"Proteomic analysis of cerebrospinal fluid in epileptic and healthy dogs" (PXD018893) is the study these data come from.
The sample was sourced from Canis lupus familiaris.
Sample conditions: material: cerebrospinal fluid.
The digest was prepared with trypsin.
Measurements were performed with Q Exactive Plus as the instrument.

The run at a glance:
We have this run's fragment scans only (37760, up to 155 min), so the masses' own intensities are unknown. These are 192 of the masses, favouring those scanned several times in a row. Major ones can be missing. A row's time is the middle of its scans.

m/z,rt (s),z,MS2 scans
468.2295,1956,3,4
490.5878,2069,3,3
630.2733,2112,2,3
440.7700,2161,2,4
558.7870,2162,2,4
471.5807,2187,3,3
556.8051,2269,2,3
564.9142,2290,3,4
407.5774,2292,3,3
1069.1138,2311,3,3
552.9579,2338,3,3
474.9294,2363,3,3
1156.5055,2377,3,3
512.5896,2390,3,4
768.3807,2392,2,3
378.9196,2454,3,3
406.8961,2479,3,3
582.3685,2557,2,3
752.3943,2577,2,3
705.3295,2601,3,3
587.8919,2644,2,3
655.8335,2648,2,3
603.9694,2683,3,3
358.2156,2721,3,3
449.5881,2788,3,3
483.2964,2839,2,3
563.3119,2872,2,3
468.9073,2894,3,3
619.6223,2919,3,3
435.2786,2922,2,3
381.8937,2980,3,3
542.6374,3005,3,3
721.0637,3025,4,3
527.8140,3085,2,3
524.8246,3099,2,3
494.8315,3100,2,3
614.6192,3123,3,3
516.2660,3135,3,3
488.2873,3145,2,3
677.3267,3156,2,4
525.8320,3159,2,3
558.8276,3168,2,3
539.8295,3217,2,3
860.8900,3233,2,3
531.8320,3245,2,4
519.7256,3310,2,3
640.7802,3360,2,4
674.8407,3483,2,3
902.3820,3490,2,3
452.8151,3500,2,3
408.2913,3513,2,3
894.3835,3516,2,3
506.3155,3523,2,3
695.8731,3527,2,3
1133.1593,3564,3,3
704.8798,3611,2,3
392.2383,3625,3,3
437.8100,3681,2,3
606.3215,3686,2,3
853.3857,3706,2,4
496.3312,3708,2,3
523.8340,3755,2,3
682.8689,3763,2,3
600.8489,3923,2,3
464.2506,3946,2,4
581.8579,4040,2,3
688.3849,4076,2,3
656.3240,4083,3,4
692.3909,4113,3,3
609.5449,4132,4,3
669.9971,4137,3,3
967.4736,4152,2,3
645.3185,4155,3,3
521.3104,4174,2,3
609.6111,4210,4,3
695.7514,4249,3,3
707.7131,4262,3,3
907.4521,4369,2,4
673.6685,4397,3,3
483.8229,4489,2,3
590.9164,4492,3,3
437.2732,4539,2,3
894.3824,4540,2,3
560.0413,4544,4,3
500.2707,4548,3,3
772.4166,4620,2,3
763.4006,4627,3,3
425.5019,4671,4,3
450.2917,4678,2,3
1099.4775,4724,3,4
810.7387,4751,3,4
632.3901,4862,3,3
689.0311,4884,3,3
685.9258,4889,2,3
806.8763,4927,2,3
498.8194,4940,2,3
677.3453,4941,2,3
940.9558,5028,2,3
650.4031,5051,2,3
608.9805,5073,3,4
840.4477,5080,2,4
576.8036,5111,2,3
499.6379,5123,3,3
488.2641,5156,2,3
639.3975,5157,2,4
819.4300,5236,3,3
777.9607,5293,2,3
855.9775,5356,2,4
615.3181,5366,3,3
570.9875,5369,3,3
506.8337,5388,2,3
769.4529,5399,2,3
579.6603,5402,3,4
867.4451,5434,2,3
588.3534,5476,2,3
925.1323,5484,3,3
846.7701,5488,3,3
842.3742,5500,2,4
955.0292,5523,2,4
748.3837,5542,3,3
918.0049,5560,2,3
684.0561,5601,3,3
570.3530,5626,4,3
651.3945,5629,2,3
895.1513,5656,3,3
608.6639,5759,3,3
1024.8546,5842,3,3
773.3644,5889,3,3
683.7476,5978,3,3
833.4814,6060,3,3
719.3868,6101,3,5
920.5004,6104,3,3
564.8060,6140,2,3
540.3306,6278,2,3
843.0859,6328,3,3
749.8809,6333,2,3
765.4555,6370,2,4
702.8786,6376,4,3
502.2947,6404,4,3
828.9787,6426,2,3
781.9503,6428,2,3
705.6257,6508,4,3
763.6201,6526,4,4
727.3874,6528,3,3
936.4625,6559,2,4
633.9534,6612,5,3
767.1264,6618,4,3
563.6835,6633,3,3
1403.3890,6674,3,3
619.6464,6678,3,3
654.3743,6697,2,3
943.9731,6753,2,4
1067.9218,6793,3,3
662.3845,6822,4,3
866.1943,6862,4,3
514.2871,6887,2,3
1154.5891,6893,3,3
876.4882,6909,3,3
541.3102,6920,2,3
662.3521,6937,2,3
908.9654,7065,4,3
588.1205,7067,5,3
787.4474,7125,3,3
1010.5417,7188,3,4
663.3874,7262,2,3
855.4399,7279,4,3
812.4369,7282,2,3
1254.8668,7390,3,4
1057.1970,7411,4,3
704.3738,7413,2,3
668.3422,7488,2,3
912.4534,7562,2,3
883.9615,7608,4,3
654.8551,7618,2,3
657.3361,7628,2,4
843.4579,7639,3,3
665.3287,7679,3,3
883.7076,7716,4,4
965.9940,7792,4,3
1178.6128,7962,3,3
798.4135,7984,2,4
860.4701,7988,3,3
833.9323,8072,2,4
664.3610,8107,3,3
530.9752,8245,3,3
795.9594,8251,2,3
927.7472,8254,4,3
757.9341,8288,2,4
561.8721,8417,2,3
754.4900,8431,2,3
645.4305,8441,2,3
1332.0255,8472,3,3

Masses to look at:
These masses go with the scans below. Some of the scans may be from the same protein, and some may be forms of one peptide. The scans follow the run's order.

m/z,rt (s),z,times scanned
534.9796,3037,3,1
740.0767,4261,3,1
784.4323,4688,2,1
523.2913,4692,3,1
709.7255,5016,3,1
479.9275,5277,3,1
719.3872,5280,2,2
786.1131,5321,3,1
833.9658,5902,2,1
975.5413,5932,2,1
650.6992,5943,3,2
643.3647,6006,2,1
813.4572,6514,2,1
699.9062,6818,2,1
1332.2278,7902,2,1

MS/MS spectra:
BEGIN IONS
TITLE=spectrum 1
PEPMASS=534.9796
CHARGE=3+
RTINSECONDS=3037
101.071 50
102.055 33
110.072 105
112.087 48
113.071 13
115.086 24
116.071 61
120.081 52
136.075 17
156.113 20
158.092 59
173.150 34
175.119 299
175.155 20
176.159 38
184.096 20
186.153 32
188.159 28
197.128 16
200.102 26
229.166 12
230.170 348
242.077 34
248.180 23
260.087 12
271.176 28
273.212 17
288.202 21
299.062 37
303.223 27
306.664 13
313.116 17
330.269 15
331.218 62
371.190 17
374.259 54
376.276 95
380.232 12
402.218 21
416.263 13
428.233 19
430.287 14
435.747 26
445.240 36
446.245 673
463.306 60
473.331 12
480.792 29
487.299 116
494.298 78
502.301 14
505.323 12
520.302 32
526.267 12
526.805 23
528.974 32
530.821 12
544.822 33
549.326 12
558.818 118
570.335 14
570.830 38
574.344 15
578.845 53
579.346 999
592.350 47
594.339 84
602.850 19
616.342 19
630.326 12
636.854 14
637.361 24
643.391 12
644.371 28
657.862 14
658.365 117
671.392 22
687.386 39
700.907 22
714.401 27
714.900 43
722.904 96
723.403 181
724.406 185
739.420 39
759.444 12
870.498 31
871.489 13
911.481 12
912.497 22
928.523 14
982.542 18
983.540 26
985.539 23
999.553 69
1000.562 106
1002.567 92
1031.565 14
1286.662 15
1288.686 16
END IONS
Proposed sequence: (tmt)-TDPSK(tmt)EAQIR 0.99
Source protein: Complement C3 (C3, A0A8C0NYP3)
Ion assignments: {"101.071": "imm. Q", "102.055": "imm. E", "112.087": "imm. R-17", "158.092": "y1-17", "175.119": "y1", "200.102": "int. AQ", "230.170": "whole tag", "271.176": "y2-17", "288.202": "y2", "303.223": "a1", "331.218": "b1", "416.263": "y3", "428.233": "b2-18", "446.245": "b2", "487.299": "y4", "494.298": "b5(2+)", "528.974": "p-18(3+)", "530.821": "y7(2+)", "558.818": "b6(2+)", "570.335": "y8-18(2+)", "570.830": "y8-17(2+)", "574.344": "int. SK(tmt)E", "579.346": "y8(2+)", "594.339": "b7(2+)", "616.342": "y5", "630.326": "b4", "636.854": "y9(2+)", "658.365": "b8(2+)", "671.392": "int. PSK(tmt)E", "714.900": "b9(2+)"}

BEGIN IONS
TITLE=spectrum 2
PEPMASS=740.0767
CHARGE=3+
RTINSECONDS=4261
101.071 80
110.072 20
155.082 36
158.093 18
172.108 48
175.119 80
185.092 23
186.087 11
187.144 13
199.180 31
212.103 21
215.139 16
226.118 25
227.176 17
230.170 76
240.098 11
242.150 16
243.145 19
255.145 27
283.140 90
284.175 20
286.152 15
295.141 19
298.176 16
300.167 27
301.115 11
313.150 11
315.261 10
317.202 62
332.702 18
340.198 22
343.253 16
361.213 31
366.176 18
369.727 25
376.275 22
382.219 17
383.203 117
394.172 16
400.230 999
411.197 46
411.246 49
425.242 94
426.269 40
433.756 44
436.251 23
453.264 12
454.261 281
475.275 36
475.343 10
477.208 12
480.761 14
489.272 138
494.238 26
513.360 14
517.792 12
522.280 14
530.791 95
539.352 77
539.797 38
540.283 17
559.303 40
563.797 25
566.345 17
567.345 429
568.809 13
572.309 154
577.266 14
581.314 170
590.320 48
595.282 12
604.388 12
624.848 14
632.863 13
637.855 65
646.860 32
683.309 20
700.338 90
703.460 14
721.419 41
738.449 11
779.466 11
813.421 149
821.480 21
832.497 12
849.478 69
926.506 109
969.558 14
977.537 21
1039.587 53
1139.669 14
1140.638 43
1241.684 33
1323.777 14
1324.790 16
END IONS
Proposed sequence: (tmt)-SHLPGQQTTLIIQGDPGAR 0.99
Source protein: Complement C3 (C3, A0A8C0NYP3)
Ion assignments: {"101.071": "imm. Q", "110.072": "imm. H", "155.082": "int. PG", "158.093": "y1-17", "175.119": "y1", "186.087": "int. GQ", "187.144": "int. TL-28", "199.180": "int. LI-28", "215.139": "int. TL", "226.118": "int. PGA", "227.176": "int. LI", "230.170": "whole tag", "242.150": "int. IQ", "283.140": "int. PGQ", "284.175": "b3(2+)", "286.152": "y3-17", "301.115": "int. QGD", "317.202": "b1", "332.702": "b4(2+)", "361.213": "b5(2+)", "382.219": "y4-18", "383.203": "y4-17", "400.230": "y4", "411.197": "int. PGQQ", "425.242": "b6(2+)", "426.269": "a2", "436.251": "b2-18", "454.261": "b2", "480.761": "b7-17(2+)", "489.272": "b7(2+)", "530.791": "b8-18(2+)", "539.352": "a3", "539.797": "b8(2+)", "567.345": "b3", "581.314": "b9-18(2+)", "590.320": "b9(2+)", "637.855": "b10-18(2+)", "646.860": "b10(2+)", "683.309": "y7-17", "700.338": "y7", "721.419": "b5", "813.421": "y8", "821.480": "a6", "849.478": "b6", "926.506": "y9", "977.537": "b7", "1039.587": "y10", "1140.638": "y11", "1241.684": "y12"}

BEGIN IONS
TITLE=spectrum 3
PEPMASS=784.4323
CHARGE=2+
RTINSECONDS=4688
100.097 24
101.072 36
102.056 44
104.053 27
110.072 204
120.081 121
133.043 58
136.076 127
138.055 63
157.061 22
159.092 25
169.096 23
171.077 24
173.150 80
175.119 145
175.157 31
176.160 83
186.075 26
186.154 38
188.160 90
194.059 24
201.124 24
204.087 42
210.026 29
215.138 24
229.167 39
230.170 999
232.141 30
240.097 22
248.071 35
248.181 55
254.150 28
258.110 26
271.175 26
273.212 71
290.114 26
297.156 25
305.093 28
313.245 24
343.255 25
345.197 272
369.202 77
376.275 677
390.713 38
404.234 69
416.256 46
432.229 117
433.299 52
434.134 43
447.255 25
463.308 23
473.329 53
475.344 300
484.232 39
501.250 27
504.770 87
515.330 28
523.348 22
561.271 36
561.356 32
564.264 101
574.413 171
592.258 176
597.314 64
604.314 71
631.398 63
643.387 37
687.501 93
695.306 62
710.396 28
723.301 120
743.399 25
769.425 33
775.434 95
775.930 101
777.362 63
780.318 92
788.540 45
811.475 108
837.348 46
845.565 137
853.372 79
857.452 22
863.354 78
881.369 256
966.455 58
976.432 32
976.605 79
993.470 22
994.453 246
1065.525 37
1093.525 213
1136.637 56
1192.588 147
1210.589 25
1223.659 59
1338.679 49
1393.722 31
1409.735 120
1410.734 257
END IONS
Proposed sequence: (tmt)-DSC(cam)MGTLVVK(tmt) 0.99
Source protein: Complement C3 (C3, A0A8C0NYP3)
Ion assignments: {"104.053": "imm. M", "133.043": "imm. C(cam)", "215.138": "int. TL", "230.170": "whole tag", "248.071": "int. SC(cam)", "290.114": "int. MGT", "345.197": "b1", "376.275": "y1", "404.234": "a2", "432.229": "b2", "475.344": "y2", "564.264": "a3", "574.413": "y3", "592.258": "b3", "687.501": "y4", "695.306": "a4", "723.301": "b4", "775.434": "p-18(2+)", "775.930": "p-18(2+) 13C", "780.318": "b5", "788.540": "y5", "845.565": "y6", "853.372": "a6", "863.354": "b6-18", "881.369": "b6", "966.455": "a7", "976.605": "y7", "994.453": "b7", "1065.525": "a8", "1093.525": "b8", "1136.637": "y8", "1192.588": "b9", "1223.659": "y9"}

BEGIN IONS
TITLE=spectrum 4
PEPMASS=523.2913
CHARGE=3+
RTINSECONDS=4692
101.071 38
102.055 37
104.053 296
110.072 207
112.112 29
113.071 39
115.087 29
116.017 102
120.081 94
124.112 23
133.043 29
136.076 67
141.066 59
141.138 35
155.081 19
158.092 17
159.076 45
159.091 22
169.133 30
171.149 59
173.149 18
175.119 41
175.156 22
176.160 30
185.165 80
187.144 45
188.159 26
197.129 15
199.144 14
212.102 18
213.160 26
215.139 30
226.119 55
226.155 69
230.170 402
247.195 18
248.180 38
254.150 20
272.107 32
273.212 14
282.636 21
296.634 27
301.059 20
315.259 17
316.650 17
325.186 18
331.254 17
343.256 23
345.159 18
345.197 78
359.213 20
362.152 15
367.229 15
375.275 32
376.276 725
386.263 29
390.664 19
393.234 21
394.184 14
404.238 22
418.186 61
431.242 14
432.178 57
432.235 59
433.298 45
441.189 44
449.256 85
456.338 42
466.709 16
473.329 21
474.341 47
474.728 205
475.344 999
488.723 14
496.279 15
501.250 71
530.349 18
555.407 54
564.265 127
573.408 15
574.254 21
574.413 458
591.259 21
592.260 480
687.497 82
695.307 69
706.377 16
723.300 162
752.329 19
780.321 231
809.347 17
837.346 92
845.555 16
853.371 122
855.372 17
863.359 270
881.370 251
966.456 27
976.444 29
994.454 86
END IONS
The same neutral mass as scan 3, in a different charge state and at about the same time. Recurring here: scan 3's b4, b5, b6, b7, y1, y2, y3 and y4.
Proposed sequence: (tmt)-DSC(cam)MGTLVVK(tmt) 0.99
Source protein: Complement C3 (C3, A0A8C0NYP3)
Ion assignments: {"104.053": "imm. M", "133.043": "imm. C(cam)", "141.066": "int. GT-18", "159.076": "int. GT", "171.149": "int. VV-28", "185.165": "int. LV-28", "187.144": "int. TL-28", "197.129": "int. TL-18", "199.144": "int. VV", "213.160": "int. LV", "215.139": "int. TL", "230.170": "whole tag", "345.197": "b1", "376.276": "y1", "386.263": "y5-17(2+)", "404.238": "a2", "475.344": "y2", "564.265": "a3", "574.254": "b3-18", "574.413": "y3", "592.260": "b3", "687.497": "y4", "695.307": "a4", "723.300": "b4", "752.329": "a5", "780.321": "b5", "853.371": "a6", "863.359": "b6-18", "881.370": "b6", "966.456": "a7", "976.444": "b7-18", "994.454": "b7"}

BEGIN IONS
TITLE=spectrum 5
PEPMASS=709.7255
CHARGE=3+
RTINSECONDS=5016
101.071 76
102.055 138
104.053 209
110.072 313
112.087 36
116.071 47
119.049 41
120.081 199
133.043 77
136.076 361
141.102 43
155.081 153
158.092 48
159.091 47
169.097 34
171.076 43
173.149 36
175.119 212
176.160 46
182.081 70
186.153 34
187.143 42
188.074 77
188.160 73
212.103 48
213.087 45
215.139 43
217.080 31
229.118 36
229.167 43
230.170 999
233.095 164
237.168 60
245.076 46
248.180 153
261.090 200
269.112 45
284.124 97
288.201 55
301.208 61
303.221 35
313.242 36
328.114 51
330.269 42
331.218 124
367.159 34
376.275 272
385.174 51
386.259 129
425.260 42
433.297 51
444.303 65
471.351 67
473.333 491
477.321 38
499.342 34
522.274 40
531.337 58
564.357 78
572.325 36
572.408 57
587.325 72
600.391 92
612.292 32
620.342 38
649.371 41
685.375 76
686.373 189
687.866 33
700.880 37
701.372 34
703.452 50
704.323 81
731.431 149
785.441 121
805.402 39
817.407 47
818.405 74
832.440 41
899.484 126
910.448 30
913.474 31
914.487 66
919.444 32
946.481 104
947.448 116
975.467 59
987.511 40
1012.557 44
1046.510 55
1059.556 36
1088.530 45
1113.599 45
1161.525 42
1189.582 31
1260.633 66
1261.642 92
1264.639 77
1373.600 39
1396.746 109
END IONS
Proposed sequence: MELK(tmt)PGETLNVNFHLR 0.99
Source protein: Complement C3 (C3, A0A8C0NYP3)
Ion assignments: {"102.055": "imm. E", "104.053": "imm. M", "110.072": "imm. H", "112.087": "imm. R-17", "120.081": "imm. F", "158.092": "y1-17", "175.119": "y1", "230.170": "whole tag", "233.095": "a2", "261.090": "b2", "284.124": "int. PGE", "288.201": "y2", "385.174": "int. PGET", "425.260": "y3", "572.325": "y4", "600.391": "int. ELK(tmt)", "686.373": "y5", "731.431": "b4", "785.441": "y6", "899.484": "y7", "1012.557": "y8", "1396.746": "y12"}

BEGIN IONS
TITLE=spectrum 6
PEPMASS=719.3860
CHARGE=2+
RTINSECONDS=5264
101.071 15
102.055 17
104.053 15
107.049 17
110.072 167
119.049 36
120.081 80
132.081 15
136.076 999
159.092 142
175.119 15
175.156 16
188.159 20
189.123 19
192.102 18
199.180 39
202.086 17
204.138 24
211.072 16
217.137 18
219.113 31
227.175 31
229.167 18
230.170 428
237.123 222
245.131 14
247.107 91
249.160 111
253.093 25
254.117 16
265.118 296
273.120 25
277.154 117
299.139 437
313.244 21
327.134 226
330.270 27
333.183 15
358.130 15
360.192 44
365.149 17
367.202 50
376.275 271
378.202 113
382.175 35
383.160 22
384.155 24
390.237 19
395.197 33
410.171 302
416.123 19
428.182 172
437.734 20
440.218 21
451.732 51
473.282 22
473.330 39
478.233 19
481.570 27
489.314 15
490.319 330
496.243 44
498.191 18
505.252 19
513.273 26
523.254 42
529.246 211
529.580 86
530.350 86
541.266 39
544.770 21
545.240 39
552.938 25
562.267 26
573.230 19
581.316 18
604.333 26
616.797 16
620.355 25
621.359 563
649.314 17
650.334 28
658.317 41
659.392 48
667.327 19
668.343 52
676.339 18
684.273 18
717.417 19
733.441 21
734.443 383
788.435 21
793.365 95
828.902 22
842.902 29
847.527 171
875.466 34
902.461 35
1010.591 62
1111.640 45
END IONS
Proposed sequence: YYTYLIMNK(tmt) 0.99
Source protein: Complement C3 (C3, A0A8C0NYP3)
Ion assignments: {"104.053": "imm. M", "136.076": "imm. Y", "199.180": "int. LI-28", "217.137": "int. IM-28", "227.175": "int. LI", "230.170": "whole tag", "237.123": "int. YT-28", "245.131": "int. IM", "247.107": "int. YT-18", "249.160": "int. YL-28", "265.118": "int. YT", "277.154": "int. YL", "299.139": "a2", "327.134": "b2", "360.192": "int. TYL-18", "376.275": "y1", "378.202": "int. TYL", "390.237": "int. YLI", "410.171": "b3-18", "428.182": "b3", "490.319": "y2", "541.266": "int. YTYL", "573.230": "b4-18", "604.333": "y3-17", "621.359": "y3", "717.417": "y4-17", "734.443": "y4", "847.527": "y5", "1010.591": "y6", "1111.640": "y7"}

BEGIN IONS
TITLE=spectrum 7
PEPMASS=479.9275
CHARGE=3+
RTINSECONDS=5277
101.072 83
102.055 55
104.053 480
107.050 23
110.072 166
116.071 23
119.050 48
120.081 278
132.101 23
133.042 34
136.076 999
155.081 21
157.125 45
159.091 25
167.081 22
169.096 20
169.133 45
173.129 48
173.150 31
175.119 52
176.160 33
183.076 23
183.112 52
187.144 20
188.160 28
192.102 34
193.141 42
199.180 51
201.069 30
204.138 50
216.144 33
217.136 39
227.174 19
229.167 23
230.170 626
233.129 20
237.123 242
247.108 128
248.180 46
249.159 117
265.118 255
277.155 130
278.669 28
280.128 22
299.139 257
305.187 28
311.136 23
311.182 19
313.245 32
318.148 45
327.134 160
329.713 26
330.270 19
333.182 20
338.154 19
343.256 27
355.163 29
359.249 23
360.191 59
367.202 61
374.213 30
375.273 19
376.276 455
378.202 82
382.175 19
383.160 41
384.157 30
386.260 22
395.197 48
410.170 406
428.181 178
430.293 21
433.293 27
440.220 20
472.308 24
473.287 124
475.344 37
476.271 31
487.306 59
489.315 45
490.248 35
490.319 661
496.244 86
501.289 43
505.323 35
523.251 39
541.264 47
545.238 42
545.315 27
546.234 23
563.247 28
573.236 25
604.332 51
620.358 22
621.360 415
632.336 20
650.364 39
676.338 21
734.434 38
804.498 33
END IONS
The same neutral mass as scan 6, in a different charge state and at about the same time. Recurring here: that scan's b2, b3, y1, y2 and y3.
Proposed sequence: YYTYLIMNK(tmt) 0.99
Source protein: Complement C3 (C3, A0A8C0NYP3)
Ion assignments: {"104.053": "imm. M", "136.076": "imm. Y", "199.180": "int. LI-28", "227.174": "int. LI", "230.170": "whole tag", "237.123": "int. YT-28", "247.108": "int. YT-18", "249.159": "int. YL-28", "265.118": "int. YT", "277.155": "int. YL", "299.139": "a2", "311.182": "y3(2+)", "327.134": "b2", "359.249": "y1-17", "360.191": "int. TYL-18", "376.276": "y1", "378.202": "int. TYL", "410.170": "b3-18", "428.181": "b3", "472.308": "y2-18", "473.287": "y2-17", "490.319": "y2", "541.264": "int. YTYL", "573.236": "b4-18", "604.332": "y3-17", "621.360": "y3"}

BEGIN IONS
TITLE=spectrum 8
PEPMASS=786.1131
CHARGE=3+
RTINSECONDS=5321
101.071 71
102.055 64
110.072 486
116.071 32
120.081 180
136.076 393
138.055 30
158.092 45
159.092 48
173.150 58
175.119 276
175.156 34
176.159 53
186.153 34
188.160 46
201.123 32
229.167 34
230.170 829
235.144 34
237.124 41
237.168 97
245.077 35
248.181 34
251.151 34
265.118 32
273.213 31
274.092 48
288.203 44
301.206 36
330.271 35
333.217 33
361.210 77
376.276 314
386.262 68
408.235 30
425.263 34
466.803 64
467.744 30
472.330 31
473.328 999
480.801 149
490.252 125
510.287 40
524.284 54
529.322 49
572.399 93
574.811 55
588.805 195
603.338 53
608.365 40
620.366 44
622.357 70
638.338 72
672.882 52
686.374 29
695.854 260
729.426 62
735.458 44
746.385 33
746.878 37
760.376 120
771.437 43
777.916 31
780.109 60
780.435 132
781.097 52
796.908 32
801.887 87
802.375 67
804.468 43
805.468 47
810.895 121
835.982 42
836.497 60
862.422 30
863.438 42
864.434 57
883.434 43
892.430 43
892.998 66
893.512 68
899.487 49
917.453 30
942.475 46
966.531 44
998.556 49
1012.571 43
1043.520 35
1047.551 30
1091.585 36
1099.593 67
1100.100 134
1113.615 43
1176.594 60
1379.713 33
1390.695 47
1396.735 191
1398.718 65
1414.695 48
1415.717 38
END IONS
Compared with scan 5, this peptide measures about 229.16 Da heavier. Shared peaks include scan 5's y1, y2, y3, y5, y7, y8 and y12. Moved by the same mass: scan 5's b2 to 490.252.
Proposed sequence: (tmt)-MELK(tmt)PGETLNVNFHLR 0.99
Source protein: Complement C3 (C3, A0A8C0NYP3)
Ion assignments: {"102.055": "imm. E", "110.072": "imm. H", "120.081": "imm. F", "158.092": "y1-17", "175.119": "y1", "230.170": "whole tag", "288.203": "y2", "333.217": "a1", "361.210": "b1", "408.235": "y3-17", "425.263": "y3", "480.801": "b4(2+)", "490.252": "b2", "529.322": "b5(2+)", "603.338": "b3", "622.357": "b7(2+)", "672.882": "b8(2+)", "686.374": "y5", "729.426": "b9(2+)", "780.109": "p-18(3+)", "780.435": "p-17(3+)", "835.982": "b11(2+)", "892.998": "b12(2+)", "899.487": "y7", "966.531": "b13(2+)", "998.556": "y15(2+)", "1012.571": "y8", "1113.615": "y9", "1379.713": "y12-17", "1396.735": "y12"}

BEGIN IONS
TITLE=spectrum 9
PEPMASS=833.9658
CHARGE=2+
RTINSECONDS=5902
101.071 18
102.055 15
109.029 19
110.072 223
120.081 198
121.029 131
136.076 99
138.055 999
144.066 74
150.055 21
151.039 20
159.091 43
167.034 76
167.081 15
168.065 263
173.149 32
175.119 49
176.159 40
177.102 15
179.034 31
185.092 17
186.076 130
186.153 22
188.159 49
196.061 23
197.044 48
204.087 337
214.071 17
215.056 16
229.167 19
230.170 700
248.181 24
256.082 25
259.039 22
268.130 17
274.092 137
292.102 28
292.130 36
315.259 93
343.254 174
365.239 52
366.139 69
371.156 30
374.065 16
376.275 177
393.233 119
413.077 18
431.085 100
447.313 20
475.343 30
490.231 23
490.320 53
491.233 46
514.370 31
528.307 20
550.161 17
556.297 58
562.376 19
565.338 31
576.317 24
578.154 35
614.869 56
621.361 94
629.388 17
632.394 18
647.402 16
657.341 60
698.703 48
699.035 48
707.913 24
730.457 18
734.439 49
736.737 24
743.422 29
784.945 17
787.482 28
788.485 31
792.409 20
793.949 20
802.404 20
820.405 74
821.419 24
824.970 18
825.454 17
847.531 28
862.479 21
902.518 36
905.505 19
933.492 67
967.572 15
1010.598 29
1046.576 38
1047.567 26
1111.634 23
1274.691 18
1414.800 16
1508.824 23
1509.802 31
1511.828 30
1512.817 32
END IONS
Compared with scan 7, this peptide measures about 229.16 Da heavier. Recurring here: scan 7's y1, y2 and y3. Moved by the same mass: scan 7's b2 to 556.297, b3 to 657.341.
Proposed sequence: (tmt)-YYTYLIMNK(tmt) 0.99
Source protein: Complement C3 (C3, A0A8C0NYP3)
Ion assignments: {"136.076": "imm. Y", "230.170": "whole tag", "365.239": "a1", "376.275": "y1", "393.233": "b1", "490.320": "y2", "528.307": "a2", "556.297": "b2", "621.361": "y3", "657.341": "b3", "734.439": "y4", "792.409": "a4", "802.404": "b4-18", "820.405": "b4", "824.970": "p-18(2+)", "825.454": "p-17(2+)", "847.531": "y5", "933.492": "b5", "1010.598": "y6", "1046.576": "b6", "1111.634": "y7", "1274.691": "y8"}

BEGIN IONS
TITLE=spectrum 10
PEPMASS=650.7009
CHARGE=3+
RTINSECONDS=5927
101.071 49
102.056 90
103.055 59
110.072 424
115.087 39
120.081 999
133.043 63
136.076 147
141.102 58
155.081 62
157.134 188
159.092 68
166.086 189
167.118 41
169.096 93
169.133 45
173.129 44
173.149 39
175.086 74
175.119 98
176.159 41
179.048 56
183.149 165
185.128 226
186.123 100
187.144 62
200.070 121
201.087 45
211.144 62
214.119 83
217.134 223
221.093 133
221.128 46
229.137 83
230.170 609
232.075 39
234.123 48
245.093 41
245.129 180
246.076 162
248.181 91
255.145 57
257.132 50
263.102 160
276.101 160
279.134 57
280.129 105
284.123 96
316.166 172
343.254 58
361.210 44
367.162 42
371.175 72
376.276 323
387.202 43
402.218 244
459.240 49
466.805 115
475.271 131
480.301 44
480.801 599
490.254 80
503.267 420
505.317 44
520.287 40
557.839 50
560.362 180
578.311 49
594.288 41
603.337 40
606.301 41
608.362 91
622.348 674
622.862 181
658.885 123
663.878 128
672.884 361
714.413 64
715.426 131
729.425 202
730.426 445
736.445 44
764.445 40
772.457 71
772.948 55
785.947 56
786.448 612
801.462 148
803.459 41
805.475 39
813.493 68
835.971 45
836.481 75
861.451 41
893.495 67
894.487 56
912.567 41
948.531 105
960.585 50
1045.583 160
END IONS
Relative to scan 8, this peptide measures about 406.24 Da lighter. Shared peaks include that scan's b1, b2, b3, b4(2+), b8(2+) and b9(2+). Shifted by that mass: scan 8's y5 to 280.129 (y2 here).
Proposed sequence: (tmt)-MELK(tmt)PGETLNVNF 0.90
Source protein: Complement C3 (C3, A0A8C0NYP3)
Ion assignments: {"102.056": "imm. E", "120.081": "imm. F", "166.086": "y1", "230.170": "whole tag", "263.102": "y2-17", "280.129": "y2", "284.123": "int. PGE", "361.210": "b1", "480.801": "b4(2+)", "490.254": "b2", "557.839": "b6(2+)", "603.337": "b3", "663.878": "b8-18(2+)", "672.884": "b8(2+)", "729.425": "b9(2+)", "786.448": "b10(2+)"}

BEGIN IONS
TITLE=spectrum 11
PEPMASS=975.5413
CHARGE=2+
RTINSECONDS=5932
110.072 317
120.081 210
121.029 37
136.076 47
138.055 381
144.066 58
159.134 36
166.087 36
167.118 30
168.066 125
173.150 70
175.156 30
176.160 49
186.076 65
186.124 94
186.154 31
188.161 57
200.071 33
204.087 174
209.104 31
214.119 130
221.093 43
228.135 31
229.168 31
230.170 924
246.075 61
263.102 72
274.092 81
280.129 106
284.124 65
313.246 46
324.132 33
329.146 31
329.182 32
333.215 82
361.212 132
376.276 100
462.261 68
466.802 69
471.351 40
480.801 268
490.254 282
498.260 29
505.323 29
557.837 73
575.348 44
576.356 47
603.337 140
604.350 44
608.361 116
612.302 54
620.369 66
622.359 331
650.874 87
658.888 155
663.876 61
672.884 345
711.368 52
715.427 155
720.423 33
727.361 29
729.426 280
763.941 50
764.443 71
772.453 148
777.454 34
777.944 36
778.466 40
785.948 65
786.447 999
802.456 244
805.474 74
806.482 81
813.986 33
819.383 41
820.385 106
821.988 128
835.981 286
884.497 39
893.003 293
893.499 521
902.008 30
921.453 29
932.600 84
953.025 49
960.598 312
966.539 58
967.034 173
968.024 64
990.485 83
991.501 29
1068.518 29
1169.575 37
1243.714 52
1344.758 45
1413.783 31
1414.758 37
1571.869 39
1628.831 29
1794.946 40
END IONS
Same neutral mass as scan 10, at another charge and at about the same time. Shared peaks include scan 10's b2, b3, b6(2+), b8(2+), b9(2+), b10(2+), y1 and y2.
Proposed sequence: (tmt)-MELK(tmt)PGETLNVNF 0.99
Source protein: Complement C3 (C3, A0A8C0NYP3)
Ion assignments: {"120.081": "imm. F", "166.087": "y1", "186.124": "int. NV-28", "214.119": "int. NV", "228.135": "int. LN", "230.170": "whole tag", "263.102": "y2-17", "280.129": "y2", "284.124": "int. PGE", "329.182": "int. TLN", "333.215": "a1", "361.212": "b1", "462.261": "a2", "471.351": "int. LK(tmt)", "490.254": "b2", "498.260": "int. PGETL", "557.837": "b6(2+)", "575.348": "a3", "603.337": "b3", "612.302": "int. PGETLN", "622.359": "b7(2+)", "663.876": "b8-18(2+)", "672.884": "b8(2+)", "720.423": "b9-18(2+)", "729.426": "b9(2+)", "786.447": "b10(2+)", "819.383": "y7-17", "835.981": "b11(2+)", "884.497": "b12-17(2+)", "893.003": "b12(2+)", "893.499": "b12(2+) 13C", "932.600": "a4", "960.598": "b4", "966.539": "p-18(2+)", "967.034": "p-17(2+)", "990.485": "y9", "1243.714": "b7", "1344.758": "b8"}

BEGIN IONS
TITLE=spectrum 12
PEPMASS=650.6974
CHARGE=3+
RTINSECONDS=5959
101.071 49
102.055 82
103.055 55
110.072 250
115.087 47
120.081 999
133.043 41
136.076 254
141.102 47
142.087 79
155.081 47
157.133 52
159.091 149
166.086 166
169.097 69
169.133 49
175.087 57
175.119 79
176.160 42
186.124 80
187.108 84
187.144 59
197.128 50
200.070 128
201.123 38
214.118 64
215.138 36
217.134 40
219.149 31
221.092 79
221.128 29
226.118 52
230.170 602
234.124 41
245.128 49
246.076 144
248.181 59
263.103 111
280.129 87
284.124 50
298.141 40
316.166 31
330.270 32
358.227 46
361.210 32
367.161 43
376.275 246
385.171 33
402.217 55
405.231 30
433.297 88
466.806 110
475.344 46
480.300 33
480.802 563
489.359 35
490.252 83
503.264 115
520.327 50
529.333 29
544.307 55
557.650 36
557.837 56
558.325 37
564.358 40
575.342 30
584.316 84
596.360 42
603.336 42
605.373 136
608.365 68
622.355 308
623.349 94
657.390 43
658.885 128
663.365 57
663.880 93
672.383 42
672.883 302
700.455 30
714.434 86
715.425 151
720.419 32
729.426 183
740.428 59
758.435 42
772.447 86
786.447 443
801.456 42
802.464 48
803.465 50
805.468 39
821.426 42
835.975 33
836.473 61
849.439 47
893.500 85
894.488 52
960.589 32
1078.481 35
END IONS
Same neutral mass as scan 11, at another charge and at about the same time. Shared peaks include scan 11's b6(2+), b7(2+), b8(2+), b9(2+), b10(2+), b11(2+), y1 and y2.
Proposed sequence: (tmt)-MELK(tmt)PGETLNVNF 0.99
Source protein: Complement C3 (C3, A0A8C0NYP3)
Ion assignments: {"102.055": "imm. E", "120.081": "imm. F", "166.086": "y1", "230.170": "whole tag", "263.103": "y2-17", "280.129": "y2", "284.124": "int. PGE", "361.210": "b1", "385.171": "int. PGET", "480.802": "b4(2+)", "490.252": "b2", "520.327": "b5-18(2+)", "529.333": "b5(2+)", "557.837": "b6(2+)", "575.342": "a3", "603.336": "b3", "622.355": "b7(2+)", "663.880": "b8-18(2+)", "672.883": "b8(2+)", "720.419": "b9-18(2+)", "729.426": "b9(2+)", "786.447": "b10(2+)", "835.975": "b11(2+)", "836.473": "b11(2+) 13C", "960.589": "b4"}

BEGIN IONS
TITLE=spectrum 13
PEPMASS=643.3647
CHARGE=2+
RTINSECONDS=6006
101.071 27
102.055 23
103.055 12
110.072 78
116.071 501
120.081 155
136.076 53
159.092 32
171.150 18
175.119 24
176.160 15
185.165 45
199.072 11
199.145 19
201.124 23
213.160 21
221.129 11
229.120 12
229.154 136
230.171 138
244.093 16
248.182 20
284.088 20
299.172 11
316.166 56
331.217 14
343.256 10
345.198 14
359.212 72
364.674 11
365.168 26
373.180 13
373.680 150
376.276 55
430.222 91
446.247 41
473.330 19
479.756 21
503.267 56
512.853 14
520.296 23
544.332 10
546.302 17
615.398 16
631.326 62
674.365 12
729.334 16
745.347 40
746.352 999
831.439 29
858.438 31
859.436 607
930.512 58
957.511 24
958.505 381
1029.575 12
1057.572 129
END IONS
Proposed sequence: (tmt)-ESGQDLVVLP 0.99
Source protein: Complement C3 (C3, A0A8C0NYP3)
Ion assignments: {"101.071": "imm. Q", "102.055": "imm. E", "116.071": "y1", "171.150": "int. VV-28", "185.165": "int. LV-28", "199.145": "int. VV", "201.124": "int. DL-28", "213.160": "int. LV", "229.120": "int. DL", "229.154": "y2", "230.171": "whole tag", "244.093": "int. QD", "331.217": "a1", "359.212": "b1", "446.247": "b2", "503.267": "b3", "631.326": "b4", "746.352": "b5", "831.439": "a6", "859.436": "b6", "930.512": "a7", "958.505": "b7", "1029.575": "a8", "1057.572": "b8"}

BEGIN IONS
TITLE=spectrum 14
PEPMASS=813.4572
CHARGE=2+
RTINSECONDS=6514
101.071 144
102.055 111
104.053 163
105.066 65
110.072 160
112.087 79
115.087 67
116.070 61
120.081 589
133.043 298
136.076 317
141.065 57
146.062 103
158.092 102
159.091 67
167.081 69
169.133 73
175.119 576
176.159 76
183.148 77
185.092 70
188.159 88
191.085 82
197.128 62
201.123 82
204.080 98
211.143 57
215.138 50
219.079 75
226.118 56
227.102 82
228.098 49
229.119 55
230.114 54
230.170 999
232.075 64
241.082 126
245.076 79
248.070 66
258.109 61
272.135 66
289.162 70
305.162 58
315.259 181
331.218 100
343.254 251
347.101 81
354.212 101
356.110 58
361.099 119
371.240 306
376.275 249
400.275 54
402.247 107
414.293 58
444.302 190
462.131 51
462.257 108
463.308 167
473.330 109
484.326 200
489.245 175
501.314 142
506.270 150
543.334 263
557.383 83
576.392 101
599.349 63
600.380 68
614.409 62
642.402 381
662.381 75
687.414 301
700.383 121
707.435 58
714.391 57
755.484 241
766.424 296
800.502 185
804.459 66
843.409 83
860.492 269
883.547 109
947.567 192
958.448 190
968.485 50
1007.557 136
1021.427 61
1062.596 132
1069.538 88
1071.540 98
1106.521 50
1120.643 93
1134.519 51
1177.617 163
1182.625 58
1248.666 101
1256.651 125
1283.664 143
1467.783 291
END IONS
Proposed sequence: (tmt)-LTITSDFIPSFR 0.99
Source protein: Complement C3 (C3, A0A8C0NYP3)
Ion assignments: {"112.087": "imm. R-17", "120.081": "imm. F", "158.092": "y1-17", "175.119": "y1", "230.170": "whole tag", "305.162": "y2-17", "315.259": "a1", "343.254": "b1", "444.302": "b2", "489.245": "y4-17", "506.270": "y4", "557.383": "b3", "766.424": "y6", "804.459": "p-18(2+)", "860.492": "b6", "968.485": "y8", "1007.557": "b7", "1069.538": "y9", "1120.643": "b8", "1182.625": "y10", "1283.664": "y11"}

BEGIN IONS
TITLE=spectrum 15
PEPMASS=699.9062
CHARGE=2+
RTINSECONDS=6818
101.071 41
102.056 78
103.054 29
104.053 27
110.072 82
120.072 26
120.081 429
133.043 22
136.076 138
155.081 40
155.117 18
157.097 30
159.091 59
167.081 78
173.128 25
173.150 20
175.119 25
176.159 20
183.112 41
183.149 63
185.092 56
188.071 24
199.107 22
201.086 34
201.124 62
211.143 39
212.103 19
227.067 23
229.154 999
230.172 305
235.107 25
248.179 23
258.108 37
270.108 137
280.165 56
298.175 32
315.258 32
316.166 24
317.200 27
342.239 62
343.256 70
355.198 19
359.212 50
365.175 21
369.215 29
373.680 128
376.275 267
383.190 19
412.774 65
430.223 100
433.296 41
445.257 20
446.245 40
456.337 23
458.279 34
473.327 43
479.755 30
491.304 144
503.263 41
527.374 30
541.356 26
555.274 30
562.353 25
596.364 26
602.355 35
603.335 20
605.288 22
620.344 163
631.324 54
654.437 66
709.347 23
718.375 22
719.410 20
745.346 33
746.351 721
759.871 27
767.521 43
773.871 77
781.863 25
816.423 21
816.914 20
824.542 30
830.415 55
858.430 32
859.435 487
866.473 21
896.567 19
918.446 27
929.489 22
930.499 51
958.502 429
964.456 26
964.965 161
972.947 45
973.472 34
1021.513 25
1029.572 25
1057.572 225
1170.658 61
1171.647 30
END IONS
Compared with scan 13, the neutral mass is about 113.08 Da heavier. Shared peaks include scan 13's b1, b2, b3, b4, b5, b6, b7 and b8. Moved by the same mass: scan 13's y1 to 229.154 (y2 here), y2 to 342.239 (y3 here).
Proposed sequence: (tmt)-ESGQDLVVLPL 0.99
Source protein: Complement C3 (C3, A0A8C0NYP3)
Ion assignments: {"101.071": "imm. Q", "102.056": "imm. E", "211.143": "y2-18", "229.154": "y2", "230.172": "whole tag", "342.239": "y3", "359.212": "b1", "446.245": "b2", "503.263": "b3", "631.324": "b4", "746.351": "b5", "859.435": "b6", "958.502": "b7", "1029.572": "a8", "1057.572": "b8", "1170.658": "b9"}

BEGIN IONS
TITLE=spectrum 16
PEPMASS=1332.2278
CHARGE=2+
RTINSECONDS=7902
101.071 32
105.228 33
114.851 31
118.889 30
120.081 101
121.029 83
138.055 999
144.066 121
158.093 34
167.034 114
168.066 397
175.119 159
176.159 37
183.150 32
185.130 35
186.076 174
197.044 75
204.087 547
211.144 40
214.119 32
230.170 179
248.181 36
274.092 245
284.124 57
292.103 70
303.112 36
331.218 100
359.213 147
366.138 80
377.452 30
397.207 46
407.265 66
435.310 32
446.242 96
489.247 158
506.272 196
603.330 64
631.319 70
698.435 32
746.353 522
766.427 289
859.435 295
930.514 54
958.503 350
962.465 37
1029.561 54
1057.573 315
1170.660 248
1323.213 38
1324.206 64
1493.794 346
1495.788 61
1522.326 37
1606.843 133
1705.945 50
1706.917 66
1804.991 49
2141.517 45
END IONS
Relative to scan 14, this peptide measures about 1037.54 Da heavier. Shared peaks include that scan's y1, y4 and y6.
Proposed sequence: (tmt)-ESGQDLVVLPLTITSDFIPSFR 0.99
Source protein: Complement C3 (C3, A0A8C0NYP3)
Ion assignments: {"101.071": "imm. Q", "120.081": "imm. F", "158.093": "y1-17", "175.119": "y1", "183.150": "int. LP-28", "211.144": "int. LP", "230.170": "whole tag", "331.218": "a1", "359.213": "b1", "446.242": "b2", "489.247": "y4-17", "506.272": "y4", "603.330": "a4", "631.319": "b4", "746.353": "b5", "766.427": "y6", "859.435": "b6", "930.514": "a7", "958.503": "b7", "1057.573": "b8", "1170.660": "b9", "1323.213": "p-18(2+)", "1493.794": "y13", "1705.945": "y15", "1804.991": "y16"}

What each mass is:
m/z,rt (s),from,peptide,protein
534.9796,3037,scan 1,(tmt)-TDPSK(tmt)EAQIR,Complement C3 (A0A8C0NYP3)
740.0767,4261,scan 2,(tmt)-SHLPGQQTTLIIQGDPGAR,Complement C3 (A0A8C0NYP3)
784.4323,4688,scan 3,(tmt)-DSC(cam)MGTLVVK(tmt),Complement C3 (A0A8C0NYP3)
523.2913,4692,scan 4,(tmt)-DSC(cam)MGTLVVK(tmt),Complement C3 (A0A8C0NYP3)
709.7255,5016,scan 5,MELK(tmt)PGETLNVNFHLR,Complement C3 (A0A8C0NYP3)
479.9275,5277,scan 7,YYTYLIMNK(tmt),Complement C3 (A0A8C0NYP3)
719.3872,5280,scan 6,YYTYLIMNK(tmt),Complement C3 (A0A8C0NYP3)
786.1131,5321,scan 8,(tmt)-MELK(tmt)PGETLNVNFHLR,Complement C3 (A0A8C0NYP3)
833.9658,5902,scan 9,(tmt)-YYTYLIMNK(tmt),Complement C3 (A0A8C0NYP3)
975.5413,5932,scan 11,(tmt)-MELK(tmt)PGETLNVNF,Complement C3 (A0A8C0NYP3)
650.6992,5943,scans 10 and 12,(tmt)-MELK(tmt)PGETLNVNF,Complement C3 (A0A8C0NYP3)
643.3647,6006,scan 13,(tmt)-ESGQDLVVLP,Complement C3 (A0A8C0NYP3)
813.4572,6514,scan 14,(tmt)-LTITSDFIPSFR,Complement C3 (A0A8C0NYP3)
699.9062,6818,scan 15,(tmt)-ESGQDLVVLPL,Complement C3 (A0A8C0NYP3)
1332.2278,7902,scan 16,(tmt)-ESGQDLVVLPLTITSDFIPSFR,Complement C3 (A0A8C0NYP3)

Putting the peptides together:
- Scans 1, 2, 3, 4, 5, 6, 7, 8, 9, 10, 11, 12, 13, 14, 15 and 16: 10 peptides of Complement C3 (C3, A0A8C0NYP3). These scans cover residues 511-545, 557-578, 605-614 and 622-640 of its 1713 residues.